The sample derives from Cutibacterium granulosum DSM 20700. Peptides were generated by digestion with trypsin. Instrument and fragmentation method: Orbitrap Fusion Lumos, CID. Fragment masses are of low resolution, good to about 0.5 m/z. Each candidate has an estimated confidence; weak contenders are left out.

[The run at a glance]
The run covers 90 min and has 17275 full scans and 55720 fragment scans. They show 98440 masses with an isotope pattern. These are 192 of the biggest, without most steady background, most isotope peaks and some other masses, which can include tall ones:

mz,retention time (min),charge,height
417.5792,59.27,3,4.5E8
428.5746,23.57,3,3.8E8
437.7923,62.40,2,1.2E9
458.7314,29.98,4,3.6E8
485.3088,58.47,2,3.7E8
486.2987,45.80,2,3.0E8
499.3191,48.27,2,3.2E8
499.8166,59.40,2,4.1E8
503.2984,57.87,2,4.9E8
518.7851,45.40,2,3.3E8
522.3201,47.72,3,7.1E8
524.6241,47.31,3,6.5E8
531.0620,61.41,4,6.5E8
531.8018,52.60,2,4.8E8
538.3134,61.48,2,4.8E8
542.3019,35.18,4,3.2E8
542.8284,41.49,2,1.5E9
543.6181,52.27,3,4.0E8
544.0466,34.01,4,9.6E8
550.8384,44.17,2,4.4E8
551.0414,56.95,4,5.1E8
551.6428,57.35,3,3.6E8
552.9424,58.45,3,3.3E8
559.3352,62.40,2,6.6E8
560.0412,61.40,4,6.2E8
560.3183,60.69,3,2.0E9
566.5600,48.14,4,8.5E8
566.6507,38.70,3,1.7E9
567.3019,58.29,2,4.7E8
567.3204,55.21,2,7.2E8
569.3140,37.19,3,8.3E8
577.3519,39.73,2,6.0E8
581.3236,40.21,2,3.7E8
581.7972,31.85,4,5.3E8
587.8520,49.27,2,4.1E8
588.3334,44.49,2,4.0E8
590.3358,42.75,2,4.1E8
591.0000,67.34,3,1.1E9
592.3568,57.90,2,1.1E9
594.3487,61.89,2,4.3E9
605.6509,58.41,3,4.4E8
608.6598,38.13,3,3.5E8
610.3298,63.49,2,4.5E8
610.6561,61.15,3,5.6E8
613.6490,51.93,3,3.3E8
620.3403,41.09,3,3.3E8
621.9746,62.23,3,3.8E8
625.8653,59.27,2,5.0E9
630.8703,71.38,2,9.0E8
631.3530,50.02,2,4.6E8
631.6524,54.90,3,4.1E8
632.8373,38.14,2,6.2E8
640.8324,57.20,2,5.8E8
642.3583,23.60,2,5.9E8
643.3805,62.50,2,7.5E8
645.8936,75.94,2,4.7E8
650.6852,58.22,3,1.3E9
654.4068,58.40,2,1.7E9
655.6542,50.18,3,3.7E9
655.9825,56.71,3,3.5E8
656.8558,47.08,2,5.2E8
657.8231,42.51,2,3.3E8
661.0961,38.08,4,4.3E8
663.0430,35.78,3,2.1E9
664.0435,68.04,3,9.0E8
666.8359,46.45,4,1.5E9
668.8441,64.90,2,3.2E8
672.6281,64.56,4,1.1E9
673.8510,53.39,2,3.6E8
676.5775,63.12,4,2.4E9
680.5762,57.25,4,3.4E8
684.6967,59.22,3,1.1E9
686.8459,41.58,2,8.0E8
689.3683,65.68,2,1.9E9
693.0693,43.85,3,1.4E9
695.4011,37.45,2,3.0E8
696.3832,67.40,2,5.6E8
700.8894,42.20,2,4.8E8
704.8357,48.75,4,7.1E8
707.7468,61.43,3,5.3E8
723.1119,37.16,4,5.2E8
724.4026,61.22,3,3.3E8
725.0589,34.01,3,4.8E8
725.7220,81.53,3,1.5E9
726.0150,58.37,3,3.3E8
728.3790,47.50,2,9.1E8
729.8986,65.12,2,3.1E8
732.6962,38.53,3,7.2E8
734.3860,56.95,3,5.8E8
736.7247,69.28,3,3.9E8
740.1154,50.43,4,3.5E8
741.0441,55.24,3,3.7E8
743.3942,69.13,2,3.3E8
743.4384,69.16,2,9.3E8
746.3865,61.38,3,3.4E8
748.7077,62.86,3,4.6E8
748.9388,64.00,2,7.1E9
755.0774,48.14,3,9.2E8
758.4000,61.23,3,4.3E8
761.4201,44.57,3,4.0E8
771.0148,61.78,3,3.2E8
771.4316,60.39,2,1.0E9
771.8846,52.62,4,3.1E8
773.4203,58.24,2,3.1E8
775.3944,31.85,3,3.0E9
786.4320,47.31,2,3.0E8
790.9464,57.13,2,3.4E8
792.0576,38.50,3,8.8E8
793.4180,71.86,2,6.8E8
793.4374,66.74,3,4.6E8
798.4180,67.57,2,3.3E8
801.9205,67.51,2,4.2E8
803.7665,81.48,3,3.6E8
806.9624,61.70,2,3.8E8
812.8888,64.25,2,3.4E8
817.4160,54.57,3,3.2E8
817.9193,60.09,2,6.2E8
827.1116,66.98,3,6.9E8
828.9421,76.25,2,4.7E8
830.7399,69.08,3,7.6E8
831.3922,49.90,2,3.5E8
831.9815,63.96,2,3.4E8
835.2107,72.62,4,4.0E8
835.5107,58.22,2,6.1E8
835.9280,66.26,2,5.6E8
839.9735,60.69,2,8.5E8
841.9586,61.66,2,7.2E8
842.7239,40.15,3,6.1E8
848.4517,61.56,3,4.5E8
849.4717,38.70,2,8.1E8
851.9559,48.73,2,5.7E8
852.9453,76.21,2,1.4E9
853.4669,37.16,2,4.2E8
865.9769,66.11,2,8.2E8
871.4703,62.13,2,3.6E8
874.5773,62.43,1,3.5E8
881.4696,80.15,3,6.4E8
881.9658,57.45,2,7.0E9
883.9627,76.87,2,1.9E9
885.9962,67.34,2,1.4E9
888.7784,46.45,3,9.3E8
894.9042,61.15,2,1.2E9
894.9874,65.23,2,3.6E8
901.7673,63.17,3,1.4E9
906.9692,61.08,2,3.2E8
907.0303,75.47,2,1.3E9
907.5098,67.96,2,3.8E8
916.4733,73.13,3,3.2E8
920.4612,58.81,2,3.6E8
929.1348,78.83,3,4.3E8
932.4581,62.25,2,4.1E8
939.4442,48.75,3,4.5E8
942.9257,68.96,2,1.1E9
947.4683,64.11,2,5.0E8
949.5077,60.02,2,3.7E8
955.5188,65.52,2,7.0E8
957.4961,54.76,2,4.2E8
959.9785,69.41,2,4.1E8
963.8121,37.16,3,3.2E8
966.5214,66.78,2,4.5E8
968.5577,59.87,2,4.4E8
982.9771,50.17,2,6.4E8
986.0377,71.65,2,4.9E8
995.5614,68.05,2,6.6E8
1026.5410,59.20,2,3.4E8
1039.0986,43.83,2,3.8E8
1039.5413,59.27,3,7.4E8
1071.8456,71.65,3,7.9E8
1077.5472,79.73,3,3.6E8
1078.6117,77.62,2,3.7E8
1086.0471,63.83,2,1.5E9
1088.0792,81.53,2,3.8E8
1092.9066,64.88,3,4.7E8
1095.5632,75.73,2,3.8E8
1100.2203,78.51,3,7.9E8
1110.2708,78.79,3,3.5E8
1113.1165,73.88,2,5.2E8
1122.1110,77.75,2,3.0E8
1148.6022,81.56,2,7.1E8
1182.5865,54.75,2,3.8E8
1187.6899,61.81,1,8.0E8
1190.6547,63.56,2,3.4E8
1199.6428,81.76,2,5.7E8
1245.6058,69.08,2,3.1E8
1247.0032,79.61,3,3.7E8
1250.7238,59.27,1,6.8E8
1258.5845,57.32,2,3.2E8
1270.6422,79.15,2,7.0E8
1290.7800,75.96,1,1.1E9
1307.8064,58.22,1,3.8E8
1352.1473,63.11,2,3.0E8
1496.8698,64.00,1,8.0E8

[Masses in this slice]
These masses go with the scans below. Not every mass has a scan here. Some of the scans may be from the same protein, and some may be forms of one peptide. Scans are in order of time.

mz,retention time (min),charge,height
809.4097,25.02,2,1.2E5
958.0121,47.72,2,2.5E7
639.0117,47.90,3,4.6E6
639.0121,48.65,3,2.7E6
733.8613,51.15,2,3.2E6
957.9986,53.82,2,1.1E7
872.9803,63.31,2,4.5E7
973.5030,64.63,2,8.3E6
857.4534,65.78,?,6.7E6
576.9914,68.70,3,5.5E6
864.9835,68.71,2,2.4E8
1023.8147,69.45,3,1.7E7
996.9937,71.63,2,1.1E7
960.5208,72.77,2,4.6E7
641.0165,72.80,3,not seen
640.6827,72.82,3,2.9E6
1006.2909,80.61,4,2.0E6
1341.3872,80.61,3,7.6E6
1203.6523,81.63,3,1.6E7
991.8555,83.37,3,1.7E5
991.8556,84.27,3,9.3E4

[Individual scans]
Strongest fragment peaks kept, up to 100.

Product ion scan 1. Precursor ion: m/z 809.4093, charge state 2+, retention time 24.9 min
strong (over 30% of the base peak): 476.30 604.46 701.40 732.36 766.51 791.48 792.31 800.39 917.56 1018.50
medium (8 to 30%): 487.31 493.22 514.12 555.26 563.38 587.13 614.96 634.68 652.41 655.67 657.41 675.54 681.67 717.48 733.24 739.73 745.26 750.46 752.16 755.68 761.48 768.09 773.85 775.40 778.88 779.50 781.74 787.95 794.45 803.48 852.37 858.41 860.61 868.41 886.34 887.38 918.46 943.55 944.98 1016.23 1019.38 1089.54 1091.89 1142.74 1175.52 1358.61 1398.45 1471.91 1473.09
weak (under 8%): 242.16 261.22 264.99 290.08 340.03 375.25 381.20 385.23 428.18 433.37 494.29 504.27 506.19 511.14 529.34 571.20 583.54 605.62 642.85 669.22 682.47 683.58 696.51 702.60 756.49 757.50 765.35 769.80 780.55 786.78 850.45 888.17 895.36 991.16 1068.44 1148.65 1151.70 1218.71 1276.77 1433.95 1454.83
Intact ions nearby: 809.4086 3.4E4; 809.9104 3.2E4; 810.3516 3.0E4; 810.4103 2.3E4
First choice: AIAGSEATGGAGAQTDIK
Certainty: 99%
Close rivals: -
Source protein: pyridoxal kinase (H641_06870, U1FAH6)
Explained peaks: y10 (917.56); precursor-H2O²⁺ (800.39); y7 (732.36); y11 (1018.50); b8 (701.40); y4 (476.30); y5 (604.46); b11-H2O (868.41); y8 (803.48); y6 (675.54); b11 (886.34); b17 (1471.91); b16 (1358.61); b14 (1142.74); y9 (860.61); y10 iso1 (918.46); y17²⁺ (773.85); y12 (1089.54); y7 iso1 (733.24); y6-H2O (657.41); b17 iso1 (1473.09); y16²⁺ (717.48); b12 (943.55); y11 iso1 (1019.38); b11 iso1 (887.38); b8 iso1 (702.60); y5 iso1 (605.62); b6 (529.34); y13 (1218.71); y3 (375.25); y2-H2O (242.16); b17-NH3 (1454.83)

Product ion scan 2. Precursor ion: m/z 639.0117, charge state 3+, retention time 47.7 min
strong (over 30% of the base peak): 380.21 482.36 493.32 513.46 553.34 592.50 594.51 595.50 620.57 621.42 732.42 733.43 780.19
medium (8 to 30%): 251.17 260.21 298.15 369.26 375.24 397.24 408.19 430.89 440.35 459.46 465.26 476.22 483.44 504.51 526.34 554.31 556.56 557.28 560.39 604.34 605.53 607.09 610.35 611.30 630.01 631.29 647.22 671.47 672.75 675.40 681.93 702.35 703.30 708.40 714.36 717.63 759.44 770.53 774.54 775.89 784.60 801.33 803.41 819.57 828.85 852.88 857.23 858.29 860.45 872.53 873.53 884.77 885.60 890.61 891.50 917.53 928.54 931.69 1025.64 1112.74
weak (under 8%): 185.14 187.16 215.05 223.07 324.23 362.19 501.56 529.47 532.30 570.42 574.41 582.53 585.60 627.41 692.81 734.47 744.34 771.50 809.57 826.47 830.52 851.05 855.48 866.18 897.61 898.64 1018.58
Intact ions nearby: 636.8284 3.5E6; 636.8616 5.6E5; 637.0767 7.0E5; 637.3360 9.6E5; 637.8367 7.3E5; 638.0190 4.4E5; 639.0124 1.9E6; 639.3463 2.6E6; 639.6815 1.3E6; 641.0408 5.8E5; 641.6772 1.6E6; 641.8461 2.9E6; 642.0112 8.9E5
Relative to scan 1, the neutral mass is about 297.21 Da heavier. The peaks in common include that scan's y5, y6, y7, y8, y9, y10, y11 and y16²⁺. Shifted by that mass: that scan's b6 to 826.47 (b9 here).
First choice: IALAIAGSEATGGAGAQTDIK
Certainty: 99%
Close rivals: -
Source protein: pyridoxal kinase (H641_06870, U1FAH6)
Explained peaks: y7 (732.42); b5 (482.36); y7 iso1 (733.43); b15²⁺ (620.57); b6 (553.34); b14²⁺ (592.50); y6 (675.40); y5 (604.34); b4 (369.26); y2 (260.21); y10 (917.53); y4 (476.22); y15²⁺ (681.93); b5 iso1 (483.44); b6 iso1 (554.31); y16²⁺ (717.63); b3 (298.15); y10²⁺ (459.46); y9 (860.45); b13²⁺ (557.28); b19-H2O²⁺ (819.57); y8 (803.41); y5 iso1 (605.53); y7-H2O (714.36); y3 (375.24); y9²⁺ (430.89); b10 (897.61); y18²⁺ (809.57); y19²⁺ (866.18); b9 (826.47); b2 (185.14); y11 (1018.58)

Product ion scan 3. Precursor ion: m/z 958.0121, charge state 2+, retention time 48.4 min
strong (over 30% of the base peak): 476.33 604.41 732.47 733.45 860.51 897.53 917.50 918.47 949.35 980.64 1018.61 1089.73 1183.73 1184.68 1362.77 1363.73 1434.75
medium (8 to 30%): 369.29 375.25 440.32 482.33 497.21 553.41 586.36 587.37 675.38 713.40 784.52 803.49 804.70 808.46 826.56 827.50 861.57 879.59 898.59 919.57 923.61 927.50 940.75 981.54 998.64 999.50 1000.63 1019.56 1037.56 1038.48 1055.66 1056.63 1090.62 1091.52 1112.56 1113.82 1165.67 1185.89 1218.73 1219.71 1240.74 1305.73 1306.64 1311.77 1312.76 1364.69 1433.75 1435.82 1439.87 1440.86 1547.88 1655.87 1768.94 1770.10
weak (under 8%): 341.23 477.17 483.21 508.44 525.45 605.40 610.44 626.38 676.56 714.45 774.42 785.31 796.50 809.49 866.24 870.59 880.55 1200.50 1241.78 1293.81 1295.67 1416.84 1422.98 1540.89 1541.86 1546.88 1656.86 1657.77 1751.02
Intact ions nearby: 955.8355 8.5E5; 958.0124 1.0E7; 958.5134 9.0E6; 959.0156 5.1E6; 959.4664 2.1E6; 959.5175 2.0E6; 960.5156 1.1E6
The same neutral mass as scan 2, at another charge. Shared peaks include that scan's y5, y6, y7, y8, y9, y10, y11 and y19²⁺.
First choice: IALAIAGSEATGGAGAQTDIK
Certainty: 99%
Close rivals: -
Source protein: pyridoxal kinase (H641_06870, U1FAH6)
Explained peaks: y7 (732.47); y10 (917.50); y11 (1018.61); y12 (1089.73); b14 (1183.73); y10 iso1 (918.47); y9 (860.51); precursor-H2O²⁺ (949.35); b14 iso1 (1184.68); y7 iso1 (733.45); y5 (604.41); y15 (1362.77); y4 (476.33); b10 (897.53); y15 iso1 (1363.73); b11-H2O (980.64); y16 iso1 (1434.75); y16 (1433.75); b11 (998.64); y8 (803.49); b16 (1311.77); y11 iso1 (1019.56); b12 (1055.66); y12 iso1 (1090.62); b9 (826.56); y6 (675.38); y9 iso1 (861.57); b13 (1112.56); b20 (1768.94); b6 (553.41); y13 (1218.73); y14 (1305.73); b9-H2O (808.46); b11 iso1 (999.50); b15 (1240.74); b4 (369.29); b17 (1439.87); y13 iso1 (1219.71); y5-NH3 (587.37); b14-H2O (1165.67); b20 iso1 (1770.10); y5-H2O (586.36); b10-H2O (879.59); b5 (482.33); y3 (375.25); b12 iso1 (1056.63); b11-H2O iso1 (981.54); b10 iso1 (898.59); y14 iso1 (1306.64); b9 iso1 (827.50); b19 (1655.87); b12-H2O (1037.56); b16 iso1 (1312.76); y16-NH3 (1416.84); b7 (610.44); y5 iso1 (605.40); b15 iso1 (1241.78); b18 (1540.89); b10-H2O iso1 (880.55); b19 iso1 (1656.86); y19²⁺ (866.24); a6 (525.45); a4 (341.23); y4 iso1 (477.17); y17 (1546.88); b18 iso1 (1541.86); y6 iso1 (676.56); b16-H2O (1293.81); b20-H2O (1751.02)

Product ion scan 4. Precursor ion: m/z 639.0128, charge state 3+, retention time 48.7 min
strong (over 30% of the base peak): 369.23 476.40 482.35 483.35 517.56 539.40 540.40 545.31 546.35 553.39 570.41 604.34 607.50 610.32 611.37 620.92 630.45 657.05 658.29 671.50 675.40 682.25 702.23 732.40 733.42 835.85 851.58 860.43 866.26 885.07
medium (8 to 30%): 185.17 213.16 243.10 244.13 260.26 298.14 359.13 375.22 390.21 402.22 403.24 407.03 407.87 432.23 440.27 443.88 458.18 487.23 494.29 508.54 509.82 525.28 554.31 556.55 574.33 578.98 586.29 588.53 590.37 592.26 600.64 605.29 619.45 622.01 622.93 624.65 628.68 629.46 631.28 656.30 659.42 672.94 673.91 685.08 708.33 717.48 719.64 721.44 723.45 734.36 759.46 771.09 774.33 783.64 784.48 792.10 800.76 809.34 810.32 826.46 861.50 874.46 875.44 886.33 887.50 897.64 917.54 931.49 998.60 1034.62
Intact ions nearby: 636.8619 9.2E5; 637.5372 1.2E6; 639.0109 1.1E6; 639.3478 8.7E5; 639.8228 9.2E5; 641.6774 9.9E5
Same precursor as scan 2. Shared peaks include that scan's y6, y7, y9, y10, y15²⁺, y16²⁺, y18²⁺ and y19²⁺.
First choice: IALAIAGSEATGGAGAQTDIK
Certainty: 99%
Close rivals: -
Source protein: pyridoxal kinase (H641_06870, U1FAH6)
Explained peaks: y7 (732.40); b5 (482.35); y5 (604.34); b6 (553.39); b20²⁺ (885.07); y7 iso1 (733.42); y15²⁺ (682.25); y12²⁺ (545.31); y6 (675.40); b15²⁺ (620.92); b4 (369.23); y4 (476.40); y19²⁺ (866.26); y9 (860.43); b3 (298.14); y3 (375.22); y2 (260.26); y10 (917.54); b6 iso1 (554.31); b18²⁺ (771.09); y16²⁺ (717.48); b9 (826.46); b2 (185.17); y11²⁺ (509.82); y18²⁺ (809.34); b16²⁺ (656.30); y5 iso1 (605.29); b11 (998.60); y5-H2O (586.29)

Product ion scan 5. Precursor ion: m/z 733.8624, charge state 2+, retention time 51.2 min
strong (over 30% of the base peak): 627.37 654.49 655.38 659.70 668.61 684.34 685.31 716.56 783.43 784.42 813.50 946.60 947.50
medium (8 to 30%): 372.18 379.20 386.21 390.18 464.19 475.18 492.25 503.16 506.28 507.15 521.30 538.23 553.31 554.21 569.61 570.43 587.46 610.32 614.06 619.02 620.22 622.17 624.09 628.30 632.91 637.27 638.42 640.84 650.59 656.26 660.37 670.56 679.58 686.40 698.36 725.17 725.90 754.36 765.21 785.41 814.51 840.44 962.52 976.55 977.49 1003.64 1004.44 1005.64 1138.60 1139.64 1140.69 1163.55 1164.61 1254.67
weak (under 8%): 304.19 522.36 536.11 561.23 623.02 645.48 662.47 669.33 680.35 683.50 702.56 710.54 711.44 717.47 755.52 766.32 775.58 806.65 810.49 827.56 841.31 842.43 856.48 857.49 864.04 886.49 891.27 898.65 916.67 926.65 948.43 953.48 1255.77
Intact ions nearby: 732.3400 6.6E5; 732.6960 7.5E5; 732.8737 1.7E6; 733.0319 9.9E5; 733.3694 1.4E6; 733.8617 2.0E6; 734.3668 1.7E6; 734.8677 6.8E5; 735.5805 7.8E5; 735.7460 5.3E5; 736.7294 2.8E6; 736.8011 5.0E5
First choice: TFHQLGVYGC[+57.0215]TAL
Certainty: 99%
Close rivals: -
Source protein: pyridoxal kinase (H641_06870, U1FAH6)
Explained peaks: y6 (684.34); y7 (783.43); b5 (627.37); b8 (946.60); b12²⁺ (668.61); y6 iso1 (685.31); b8 iso1 (947.50); y5 (521.30); precursor-H2O²⁺ (725.17); y8 (840.44); b5 iso1 (628.30); y4 (464.19); b10 (1163.55); b10 iso1 (1164.61); b5-NH3 (610.32); b3 (386.21); b9 (1003.64); y12²⁺ (683.50); y8 iso1 (841.31); y5 iso1 (522.36); y3 (304.19); y9 (953.48)

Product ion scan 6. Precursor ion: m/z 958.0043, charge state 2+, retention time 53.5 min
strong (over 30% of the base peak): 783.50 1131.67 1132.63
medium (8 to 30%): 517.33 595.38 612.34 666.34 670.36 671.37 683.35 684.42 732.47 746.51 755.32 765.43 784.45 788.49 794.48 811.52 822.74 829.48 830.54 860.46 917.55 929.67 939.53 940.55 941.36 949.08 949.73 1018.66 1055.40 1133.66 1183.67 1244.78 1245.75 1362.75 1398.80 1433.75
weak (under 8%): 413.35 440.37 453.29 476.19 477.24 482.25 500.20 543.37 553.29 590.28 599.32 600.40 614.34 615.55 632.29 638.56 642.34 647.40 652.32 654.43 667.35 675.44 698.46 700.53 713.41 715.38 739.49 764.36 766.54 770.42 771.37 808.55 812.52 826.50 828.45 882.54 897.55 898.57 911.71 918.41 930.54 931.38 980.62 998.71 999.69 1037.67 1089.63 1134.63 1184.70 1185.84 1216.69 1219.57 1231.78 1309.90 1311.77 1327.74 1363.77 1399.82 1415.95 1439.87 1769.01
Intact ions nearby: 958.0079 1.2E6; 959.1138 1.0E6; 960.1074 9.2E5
The same precursor as scan 3, but 5 min later. The peaks in common include scan 3's y6, y7, y9, y10, y11, y12, y15 and y16.
First choice: IALAIAGSEATGGAGAQTDIK
Certainty: 90%
Close rivals: -
Source protein: pyridoxal kinase (H641_06870, U1FAH6)
Explained peaks: precursor-H2O²⁺ (949.08); y10 (917.55); y7 (732.47); y11 (1018.66); y9 (860.46); b14 (1183.67); y16 (1433.75); y15 (1362.75); b16 (1311.77); b10 (897.55); b11 (998.71); b9 (826.50); y12 (1089.63); b6 (553.29); y15 iso1 (1363.77); b14 iso1 (1184.70); b11-H2O (980.62); b12-H2O (1037.67); y7-NH3 (715.38); b17 (1439.87); b5 (482.25); y4 (476.19); b11 iso1 (999.69); b9-H2O (808.55); b20 (1769.01); y10 iso1 (918.41); b10 iso1 (898.57); y6 (675.44)

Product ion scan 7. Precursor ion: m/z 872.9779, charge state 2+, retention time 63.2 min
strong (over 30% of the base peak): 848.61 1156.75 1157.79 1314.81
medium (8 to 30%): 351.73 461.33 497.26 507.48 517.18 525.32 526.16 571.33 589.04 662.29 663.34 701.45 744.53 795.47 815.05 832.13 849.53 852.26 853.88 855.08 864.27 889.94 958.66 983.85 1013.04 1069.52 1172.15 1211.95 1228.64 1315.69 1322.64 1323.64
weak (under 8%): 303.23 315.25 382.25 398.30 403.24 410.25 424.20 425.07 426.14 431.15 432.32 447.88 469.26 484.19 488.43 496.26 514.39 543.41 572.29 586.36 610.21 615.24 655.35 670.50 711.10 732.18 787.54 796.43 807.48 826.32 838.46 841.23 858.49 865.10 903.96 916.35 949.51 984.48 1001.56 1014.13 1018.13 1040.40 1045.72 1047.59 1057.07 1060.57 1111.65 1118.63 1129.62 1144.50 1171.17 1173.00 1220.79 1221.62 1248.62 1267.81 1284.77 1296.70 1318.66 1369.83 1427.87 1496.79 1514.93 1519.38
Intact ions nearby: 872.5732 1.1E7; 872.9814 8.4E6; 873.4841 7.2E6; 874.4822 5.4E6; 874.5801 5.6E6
First choice: IGM[+15.9949]LGTPTTIGAVADALK
Certainty: 90%
Close rivals: -
Source protein: pyridoxal kinase (H641_06870, U1FAH6)
Explained peaks: y12 (1156.75); y12 iso1 (1157.79); y14 (1314.81); b6-H2O (571.33); precursor-H2O²⁺ (864.27); y8 (744.53); y10 (958.66); b13 (1228.64); y14 iso1 (1315.69); b6-H2O iso1 (572.29); b10 (1001.56); y7-NH3 (670.50); b12-H2O (1111.65); b8 (787.54); b5 (488.43); a4 (403.24); y14-H2O (1296.70); y15 (1427.87); b12 (1129.62)

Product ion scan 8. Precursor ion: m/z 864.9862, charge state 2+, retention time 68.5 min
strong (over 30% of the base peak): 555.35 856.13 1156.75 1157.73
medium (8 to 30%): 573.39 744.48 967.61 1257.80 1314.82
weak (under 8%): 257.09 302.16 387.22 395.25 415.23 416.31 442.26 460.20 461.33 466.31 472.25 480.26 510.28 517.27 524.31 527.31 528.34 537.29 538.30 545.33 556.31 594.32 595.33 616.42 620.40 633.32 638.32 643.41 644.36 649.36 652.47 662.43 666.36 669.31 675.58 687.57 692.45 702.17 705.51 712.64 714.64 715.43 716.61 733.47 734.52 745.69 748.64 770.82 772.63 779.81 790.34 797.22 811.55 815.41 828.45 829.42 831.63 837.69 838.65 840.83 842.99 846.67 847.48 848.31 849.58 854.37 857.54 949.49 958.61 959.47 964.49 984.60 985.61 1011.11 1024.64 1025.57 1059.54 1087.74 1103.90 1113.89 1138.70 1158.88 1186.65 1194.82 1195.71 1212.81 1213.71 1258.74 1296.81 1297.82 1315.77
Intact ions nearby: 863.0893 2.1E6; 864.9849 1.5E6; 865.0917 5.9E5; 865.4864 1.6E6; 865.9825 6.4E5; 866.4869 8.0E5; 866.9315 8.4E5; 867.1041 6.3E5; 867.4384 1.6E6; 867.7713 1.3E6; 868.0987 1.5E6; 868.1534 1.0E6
Compared with scan 7, this peptide measures about 15.98 Da lighter. Shared peaks include that scan's y8, y10, y12 and y14. Shifted by that mass: scan 7's b5 to 472.25, b13 to 1212.81.
First choice: IGMLGTPTTIGAVADALK
Certainty: 99%
Close rivals: -
Source protein: pyridoxal kinase (H641_06870, U1FAH6)
Explained peaks: y12 (1156.75); precursor-H2O²⁺ (856.13); b6-H2O (555.35); y12 iso1 (1157.73); y8 (744.48); y14 (1314.82); y13 (1257.80); b10-H2O (967.61); b6 (573.39); b11-H2O (1024.64); y9 (857.54); b13-H2O (1194.82); y14 iso1 (1315.77); a4 (387.22); b3 (302.16); y7 (687.57); b4 (415.23); b6-H2O iso1 (556.31); y14-H2O (1296.81); y10 (958.61); y13 iso1 (1258.74); b5 (472.25); a6 (545.33); y6 (616.42); y12-H2O (1138.70); y10 iso1 (959.47); b13 (1212.81); b11-H2O iso1 (1025.57); b7-H2O (652.47); b13-H2O iso1 (1195.71)

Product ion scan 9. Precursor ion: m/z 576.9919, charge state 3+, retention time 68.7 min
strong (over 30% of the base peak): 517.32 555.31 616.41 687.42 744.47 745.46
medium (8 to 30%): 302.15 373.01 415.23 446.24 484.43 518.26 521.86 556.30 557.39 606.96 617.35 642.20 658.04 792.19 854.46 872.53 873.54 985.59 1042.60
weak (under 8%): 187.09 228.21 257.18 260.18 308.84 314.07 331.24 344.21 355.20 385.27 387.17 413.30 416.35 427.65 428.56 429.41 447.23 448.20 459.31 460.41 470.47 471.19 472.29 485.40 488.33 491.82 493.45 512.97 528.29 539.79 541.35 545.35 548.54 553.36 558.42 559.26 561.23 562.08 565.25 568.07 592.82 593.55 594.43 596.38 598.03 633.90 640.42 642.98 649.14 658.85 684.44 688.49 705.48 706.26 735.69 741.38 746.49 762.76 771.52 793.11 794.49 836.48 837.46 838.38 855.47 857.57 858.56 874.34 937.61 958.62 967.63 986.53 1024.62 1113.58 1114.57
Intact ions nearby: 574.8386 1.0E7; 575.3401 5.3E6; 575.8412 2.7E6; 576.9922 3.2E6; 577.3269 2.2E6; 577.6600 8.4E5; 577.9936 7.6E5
Same neutral mass as scan 8, at another charge and at about the same time. Recurring here: scan 8's b3, b4, b5, y6, y7, y8, y9 and y10.
First choice: IGMLGTPTTIGAVADALK
Certainty: 99%
Close rivals: -
Source protein: pyridoxal kinase (H641_06870, U1FAH6)
Explained peaks: y8 (744.47); y5 (517.32); y6 (616.41); b6-H2O (555.31); y7 (687.42); y8 iso1 (745.46); b12²⁺ (557.39); y4 (446.24); b10-H2O²⁺ (484.43); b13²⁺ (606.96); b9-H2O (854.46); b4 (415.23); b9 (872.53); y5 iso1 (518.26); y6 iso1 (617.35); b17²⁺ (792.19); y8²⁺ (373.01); b10 (985.59); b14²⁺ (642.20); b3 (302.15); y14²⁺ (658.04); b9 iso1 (873.54); b11 (1042.60); y7 iso1 (688.49); b12 (1113.58); b9-H2O iso1 (855.47); b5 (472.29); b12 iso1 (1114.57); y9 (857.57); b10 iso1 (986.53); y4 iso1 (447.23); y3 (331.24); y2 (260.18); b4 iso1 (416.35); y9 iso1 (858.56); y10 (958.62); b11-H2O (1024.62)

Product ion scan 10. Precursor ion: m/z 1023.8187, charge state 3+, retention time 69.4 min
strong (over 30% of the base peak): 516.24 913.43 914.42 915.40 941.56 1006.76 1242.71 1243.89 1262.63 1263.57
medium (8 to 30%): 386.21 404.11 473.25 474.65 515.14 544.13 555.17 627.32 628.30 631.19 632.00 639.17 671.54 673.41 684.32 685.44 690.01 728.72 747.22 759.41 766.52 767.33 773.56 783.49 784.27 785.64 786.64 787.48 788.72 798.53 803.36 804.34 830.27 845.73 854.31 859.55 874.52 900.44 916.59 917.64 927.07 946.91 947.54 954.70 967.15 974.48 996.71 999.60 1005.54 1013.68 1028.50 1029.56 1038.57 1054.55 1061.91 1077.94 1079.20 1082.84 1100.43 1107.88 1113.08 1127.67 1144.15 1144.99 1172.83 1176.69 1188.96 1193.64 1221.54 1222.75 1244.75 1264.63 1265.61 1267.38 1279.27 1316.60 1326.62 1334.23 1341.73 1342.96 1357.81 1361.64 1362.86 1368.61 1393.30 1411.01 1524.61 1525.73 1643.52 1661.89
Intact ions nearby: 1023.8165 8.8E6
First choice: TFHQLGVYGCTALTCIVSFDPANDFGHR
Certainty: 99%
Close rivals: -
Source protein: pyridoxal kinase (H641_06870, U1FAH6)
Explained peaks: y8 (913.43); y8 iso1 (914.42); y11 (1262.63); y26³⁺ (941.56); y4 (516.24); b5 (627.32); y12 (1361.64); b21²⁺ (1127.67); b3 (386.21); y21²⁺ (1144.15); b7 (783.49); b6 (684.32); b20²⁺ (1079.20); y22²⁺ (1193.64); b15²⁺ (798.53); b5 iso1 (628.30); y9 (1028.50)

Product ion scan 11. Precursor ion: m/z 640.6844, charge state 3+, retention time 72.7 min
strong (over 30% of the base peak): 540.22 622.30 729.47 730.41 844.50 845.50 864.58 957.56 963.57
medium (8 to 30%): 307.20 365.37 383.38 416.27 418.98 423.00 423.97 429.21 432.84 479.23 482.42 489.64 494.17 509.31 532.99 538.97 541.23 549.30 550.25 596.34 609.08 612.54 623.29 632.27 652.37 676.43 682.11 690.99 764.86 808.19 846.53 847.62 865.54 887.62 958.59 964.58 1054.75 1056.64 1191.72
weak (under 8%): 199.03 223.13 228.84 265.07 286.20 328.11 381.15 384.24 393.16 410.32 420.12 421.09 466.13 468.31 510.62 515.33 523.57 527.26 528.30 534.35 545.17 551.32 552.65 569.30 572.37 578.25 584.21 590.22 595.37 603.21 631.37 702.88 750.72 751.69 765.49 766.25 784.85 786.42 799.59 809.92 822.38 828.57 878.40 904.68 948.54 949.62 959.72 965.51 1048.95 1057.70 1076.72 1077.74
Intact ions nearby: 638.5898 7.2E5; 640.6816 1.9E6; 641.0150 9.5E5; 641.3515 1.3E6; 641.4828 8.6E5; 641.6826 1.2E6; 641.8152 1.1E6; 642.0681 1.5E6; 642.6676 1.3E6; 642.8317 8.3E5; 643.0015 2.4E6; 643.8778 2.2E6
First choice: TYQFPQVVLDPVLIC[+57.0215]K
Certainty: 99%
Close rivals: -
Source protein: pyridoxal kinase (H641_06870, U1FAH6)
Explained peaks: y6 (729.47); y7 (844.50); b7 (864.58); y8 (957.56); y6 iso1 (730.41); b8 (963.57); b4 (540.22); y7 iso1 (845.50); y8 iso1 (958.59); b7 iso1 (865.54); b9²⁺ (538.97); y12²⁺ (690.99); b8²⁺ (482.42); y2 (307.20); b10²⁺ (596.34); b8 iso1 (964.58); y9 (1056.64); y13²⁺ (764.86); y12-H2O²⁺ (682.11); y8²⁺ (479.23); y6²⁺ (365.37); b6²⁺ (383.38); b10 (1191.72); b15²⁺ (887.62); y7²⁺ (423.00); b4 iso1 (541.23); y5 (632.27); b3 (393.16); b2 (265.07); y9 iso1 (1057.70); y4-H2O (515.33); y14²⁺ (828.57); b6 (765.49); b9 (1076.72)

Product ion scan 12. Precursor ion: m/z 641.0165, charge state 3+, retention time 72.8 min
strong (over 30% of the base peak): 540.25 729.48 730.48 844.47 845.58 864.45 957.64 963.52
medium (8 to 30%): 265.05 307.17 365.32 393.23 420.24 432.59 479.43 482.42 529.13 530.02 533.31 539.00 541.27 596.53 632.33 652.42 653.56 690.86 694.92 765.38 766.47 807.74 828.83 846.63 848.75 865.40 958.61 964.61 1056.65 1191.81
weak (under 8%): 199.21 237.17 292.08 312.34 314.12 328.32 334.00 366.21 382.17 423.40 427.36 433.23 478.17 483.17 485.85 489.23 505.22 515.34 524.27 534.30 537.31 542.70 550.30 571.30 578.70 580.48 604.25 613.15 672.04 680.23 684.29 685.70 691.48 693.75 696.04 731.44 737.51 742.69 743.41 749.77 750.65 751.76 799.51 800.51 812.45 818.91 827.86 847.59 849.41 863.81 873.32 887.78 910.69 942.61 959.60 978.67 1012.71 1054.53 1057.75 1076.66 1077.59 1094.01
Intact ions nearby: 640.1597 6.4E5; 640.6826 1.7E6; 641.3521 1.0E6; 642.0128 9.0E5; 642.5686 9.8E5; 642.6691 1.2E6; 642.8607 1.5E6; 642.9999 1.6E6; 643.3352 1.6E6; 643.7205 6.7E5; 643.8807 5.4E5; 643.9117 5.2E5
First choice: TYQFPQVVLDPVLIC[+57.0215]K with an M+1 precursor
Certainty: 99%
Close rivals: -
Source protein: pyridoxal kinase (H641_06870, U1FAH6)
Explained peaks: y7 (844.47); y6 (729.48); b7 (864.45); y8 (957.64); b4 (540.25); y7 iso1 (845.58); b8 (963.52); y6 iso1 (730.48); b8²⁺ (482.42); b9²⁺ (539.00); y6²⁺ or a3 (365.32); b10²⁺ (596.53); y8 iso1 (958.61); y3 (420.24); y9²⁺ (529.13); b6 (765.38); b8 iso1 (964.61); b7 iso1 (865.40); y9 (1056.65); y12²⁺ (690.86); b4 iso1 (541.27); y14²⁺ (828.83); b2 (265.05); b6 iso1 (766.47); y2 (307.17); y4 (533.31); y5 (632.33); y8²⁺ (479.43); b14²⁺ (807.74); b3 (393.23); a2 (237.17); y9 iso1 (1057.75); b9 (1076.66); y4 iso1 (534.30); y4-H2O (515.34)

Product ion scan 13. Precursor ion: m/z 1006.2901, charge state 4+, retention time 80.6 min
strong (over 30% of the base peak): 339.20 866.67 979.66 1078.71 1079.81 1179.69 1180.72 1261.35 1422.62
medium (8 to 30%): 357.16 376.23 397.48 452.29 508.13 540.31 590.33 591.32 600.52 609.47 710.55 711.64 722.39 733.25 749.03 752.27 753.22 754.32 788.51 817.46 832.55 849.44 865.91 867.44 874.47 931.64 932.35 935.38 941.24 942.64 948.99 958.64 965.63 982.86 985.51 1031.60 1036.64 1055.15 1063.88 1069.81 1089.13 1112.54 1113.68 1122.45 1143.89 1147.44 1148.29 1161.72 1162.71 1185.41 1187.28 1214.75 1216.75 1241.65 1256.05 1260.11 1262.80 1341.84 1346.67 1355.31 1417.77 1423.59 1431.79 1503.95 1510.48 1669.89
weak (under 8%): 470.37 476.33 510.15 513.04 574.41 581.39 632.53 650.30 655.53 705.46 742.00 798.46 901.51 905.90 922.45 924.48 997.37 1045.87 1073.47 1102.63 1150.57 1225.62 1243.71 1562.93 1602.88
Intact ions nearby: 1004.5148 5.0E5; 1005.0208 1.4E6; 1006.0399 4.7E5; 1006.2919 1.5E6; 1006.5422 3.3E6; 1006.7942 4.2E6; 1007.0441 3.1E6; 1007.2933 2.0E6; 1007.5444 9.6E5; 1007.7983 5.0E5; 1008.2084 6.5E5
First choice: EQVLPLADLVTPNLFETQVLAGVDEITTVDQLKDAAR
Certainty: 90%
Close rivals: -
Source protein: pyridoxal kinase (H641_06870, U1FAH6)
Explained peaks: y26²⁺ (1422.62); b10 (1078.71); b8 (866.67); b11 (1179.69); b11 iso1 (1180.72); b10 iso1 (1079.81); b9 (979.66); b3-H2O (339.20); y21²⁺ (1122.45); y23²⁺ (1260.11); y11²⁺ (609.47); b4-H2O (452.29); b11-NH3 (1162.71); b8-NH3 (849.44); b11-H2O (1161.72); y35³⁺ (1256.05); b14 (1503.95); b3 (357.16); b25²⁺ (1346.67); b4 (470.37); y17²⁺ (901.51); b19-H2O²⁺ (1045.87); y6-H2O (655.53)

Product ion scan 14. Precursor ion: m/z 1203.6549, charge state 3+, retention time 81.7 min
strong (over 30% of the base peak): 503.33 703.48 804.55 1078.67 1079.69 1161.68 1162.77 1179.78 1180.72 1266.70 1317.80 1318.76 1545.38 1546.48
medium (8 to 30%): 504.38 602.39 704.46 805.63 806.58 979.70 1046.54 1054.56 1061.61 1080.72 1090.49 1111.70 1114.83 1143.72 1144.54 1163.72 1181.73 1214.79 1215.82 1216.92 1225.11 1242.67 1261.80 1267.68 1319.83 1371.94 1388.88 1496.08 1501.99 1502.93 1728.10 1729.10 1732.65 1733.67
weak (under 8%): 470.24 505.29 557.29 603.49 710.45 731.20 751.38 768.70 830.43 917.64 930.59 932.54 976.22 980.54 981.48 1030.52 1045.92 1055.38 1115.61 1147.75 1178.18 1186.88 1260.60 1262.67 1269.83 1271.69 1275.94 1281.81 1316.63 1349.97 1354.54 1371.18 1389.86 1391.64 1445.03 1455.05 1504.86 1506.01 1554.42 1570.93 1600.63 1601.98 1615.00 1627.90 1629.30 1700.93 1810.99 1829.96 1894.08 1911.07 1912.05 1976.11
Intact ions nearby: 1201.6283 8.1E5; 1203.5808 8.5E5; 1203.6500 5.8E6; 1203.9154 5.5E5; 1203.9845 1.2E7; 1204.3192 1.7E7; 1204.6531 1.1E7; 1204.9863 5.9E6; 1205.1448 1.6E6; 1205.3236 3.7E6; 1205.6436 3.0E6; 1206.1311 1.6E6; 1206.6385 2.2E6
Against scan 13, the neutral mass is about 413.19 Da lighter. Recurring here: scan 13's b4, b9, b10 and b11.
First choice: EQVLPLADLVTPNLFETQVLAGVDEITTVDQLK
Certainty: 99%
Close rivals: -
Source protein: pyridoxal kinase (H641_06870, U1FAH6)
Explained peaks: b10 (1078.67); b10 iso1 (1079.69); y4 (503.33); b11 (1179.78); b11 iso1 (1180.72); y10 (1161.68); y12 (1317.80); y6 (703.48); y7 (804.55); y4 iso1 (504.38); y6 iso1 (704.46); y22²⁺ or b23-H2O²⁺ (1215.82); y13 (1388.88); b9 (979.70); y14 (1501.99); y5 (602.39); b23²⁺ (1225.11); y14 iso1 (1502.93); y9 (1046.54); b10-NH3 (1061.61); y11-H2O (1242.67); y10-H2O (1143.72); b19²⁺ (1054.56); y8 (917.64); y17 (1829.96); y11 (1260.60); b9 iso1 (980.54); y13 iso1 (1389.86); y5 iso1 (603.49); b27-H2O²⁺ (1445.03); b4 (470.24)

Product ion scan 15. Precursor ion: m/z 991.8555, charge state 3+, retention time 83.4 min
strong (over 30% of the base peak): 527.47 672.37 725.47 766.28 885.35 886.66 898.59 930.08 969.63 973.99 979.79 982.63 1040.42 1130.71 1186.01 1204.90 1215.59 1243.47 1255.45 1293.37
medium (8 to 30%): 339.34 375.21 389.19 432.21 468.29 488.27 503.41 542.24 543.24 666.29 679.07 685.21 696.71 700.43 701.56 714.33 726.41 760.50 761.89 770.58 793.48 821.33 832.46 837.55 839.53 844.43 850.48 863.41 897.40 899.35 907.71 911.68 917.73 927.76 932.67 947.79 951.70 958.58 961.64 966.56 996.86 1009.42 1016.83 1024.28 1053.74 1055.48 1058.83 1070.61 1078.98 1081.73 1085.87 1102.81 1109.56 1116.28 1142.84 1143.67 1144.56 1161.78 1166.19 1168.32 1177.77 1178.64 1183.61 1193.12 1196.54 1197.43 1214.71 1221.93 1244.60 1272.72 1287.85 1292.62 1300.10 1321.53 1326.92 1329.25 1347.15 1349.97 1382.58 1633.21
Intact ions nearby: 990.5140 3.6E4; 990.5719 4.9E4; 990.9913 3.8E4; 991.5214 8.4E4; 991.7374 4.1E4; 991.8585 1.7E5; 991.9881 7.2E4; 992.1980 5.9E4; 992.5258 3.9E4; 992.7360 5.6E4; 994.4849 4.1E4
First choice: FVQIDPQVIHDQ[+0.9840]IEASVGVHSQIDAVK
Certainty: 45%
Close rivals: FVQIDPQVIHDQIEASVGVHSQIDAVK with an M+1 precursor (confidence 30%); FVQIDPQ[+0.9840]VIHDQIEASVGVHSQIDAVK (confidence 10%)
Source protein: pyridoxal kinase (H641_06870, U1FAH6)
Explained peaks for the leading candidate: y22²⁺ (1186.01); y23²⁺ (1243.47); b24³⁺ (886.66); b9 (1040.42); b22²⁺ (1215.59); y10²⁺ (527.47); b4 (488.27); b6 (700.43); y7 (760.50); y8 (897.40); b24²⁺ (1329.25); y4 (432.21); b11 (1292.62); y24²⁺ (1300.10); y10 (1053.74); b3 (375.21); y19²⁺ (1024.28); b16²⁺ (911.68); b14²⁺ or y16-H2O²⁺ (832.46)

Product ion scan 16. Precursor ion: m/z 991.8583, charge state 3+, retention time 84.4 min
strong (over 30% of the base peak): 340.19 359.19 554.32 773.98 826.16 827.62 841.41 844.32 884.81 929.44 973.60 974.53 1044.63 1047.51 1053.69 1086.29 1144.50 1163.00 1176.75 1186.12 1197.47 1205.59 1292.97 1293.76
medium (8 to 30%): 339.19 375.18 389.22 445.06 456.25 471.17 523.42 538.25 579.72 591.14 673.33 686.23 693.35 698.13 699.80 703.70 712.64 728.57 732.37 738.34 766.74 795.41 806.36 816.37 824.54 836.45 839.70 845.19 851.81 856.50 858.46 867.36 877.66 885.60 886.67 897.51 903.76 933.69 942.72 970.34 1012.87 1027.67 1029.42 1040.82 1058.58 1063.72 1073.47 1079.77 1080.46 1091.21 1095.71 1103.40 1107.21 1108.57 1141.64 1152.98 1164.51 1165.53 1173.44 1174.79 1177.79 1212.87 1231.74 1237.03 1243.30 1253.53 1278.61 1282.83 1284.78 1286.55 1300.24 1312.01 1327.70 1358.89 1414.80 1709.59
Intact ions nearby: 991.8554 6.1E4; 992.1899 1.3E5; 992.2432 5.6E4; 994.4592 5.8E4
First choice: FVQIDPQVIHDQIEASVGVHSQIDAVK with an M+1 precursor
Certainty: 95%
Close rivals: FVQIDPQVIHDQ[+0.9840]IEASVGVHSQIDAVK (confidence 5%)
Source protein: pyridoxal kinase (H641_06870, U1FAH6)
Explained peaks for the leading candidate: b11 (1292.97); y22²⁺ (1186.12); y10 (1053.69); y16²⁺ (841.41); y6 (673.33); b3 (375.18); b9 (1040.82); b20²⁺ (1107.21); y8 (897.51); y20²⁺ (1073.47); y23²⁺ (1243.30)

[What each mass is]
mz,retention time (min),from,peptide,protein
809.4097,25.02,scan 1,AIAGSEATGGAGAQTDIK,pyridoxal kinase (U1FAH6)
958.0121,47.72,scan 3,IALAIAGSEATGGAGAQTDIK,pyridoxal kinase (U1FAH6)
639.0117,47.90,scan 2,IALAIAGSEATGGAGAQTDIK,pyridoxal kinase (U1FAH6)
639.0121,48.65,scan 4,IALAIAGSEATGGAGAQTDIK,pyridoxal kinase (U1FAH6)
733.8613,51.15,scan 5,TFHQLGVYGC[+57.0215]TAL,pyridoxal kinase (U1FAH6)
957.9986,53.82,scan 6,IALAIAGSEATGGAGAQTDIK,pyridoxal kinase (U1FAH6)
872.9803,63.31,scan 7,IGM[+15.9949]LGTPTTIGAVADALK,pyridoxal kinase (U1FAH6)
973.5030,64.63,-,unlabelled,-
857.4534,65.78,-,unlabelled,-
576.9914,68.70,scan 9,IGMLGTPTTIGAVADALK,pyridoxal kinase (U1FAH6)
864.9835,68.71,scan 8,IGMLGTPTTIGAVADALK,pyridoxal kinase (U1FAH6)
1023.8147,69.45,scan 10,TFHQLGVYGCTALTCIVSFDPANDFGHR,pyridoxal kinase (U1FAH6)
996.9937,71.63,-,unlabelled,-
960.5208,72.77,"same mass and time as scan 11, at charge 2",TYQFPQVVLDPVLIC[+57.0215]K,pyridoxal kinase (U1FAH6)
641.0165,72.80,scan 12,TYQFPQVVLDPVLIC[+57.0215]K with an M+1 precursor,pyridoxal kinase (U1FAH6)
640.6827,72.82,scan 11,TYQFPQVVLDPVLIC[+57.0215]K,pyridoxal kinase (U1FAH6)
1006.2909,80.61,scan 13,EQVLPLADLVTPNLFETQVLAGVDEITTVDQLKDAAR,pyridoxal kinase (U1FAH6)
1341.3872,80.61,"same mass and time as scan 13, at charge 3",EQVLPLADLVTPNLFETQVLAGVDEITTVDQLKDAAR,pyridoxal kinase (U1FAH6)
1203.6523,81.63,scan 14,EQVLPLADLVTPNLFETQVLAGVDEITTVDQLK,pyridoxal kinase (U1FAH6)
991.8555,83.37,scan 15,FVQIDPQVIHDQ[+0.9840]IEASVGVHSQIDAVK (uncertain),pyridoxal kinase (U1FAH6)
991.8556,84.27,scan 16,FVQIDPQVIHDQIEASVGVHSQIDAVK with an M+1 precursor,pyridoxal kinase (U1FAH6)

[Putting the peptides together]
- Scans 1, 2, 3, 4, 5, 6, 7, 8, 9, 10, 11, 12, 13, 14, 15 and 16: 9 peptides of pyridoxal kinase (H641_06870, U1FAH6). These scans cover residues 4-113 and 129-165 of its 267 residues.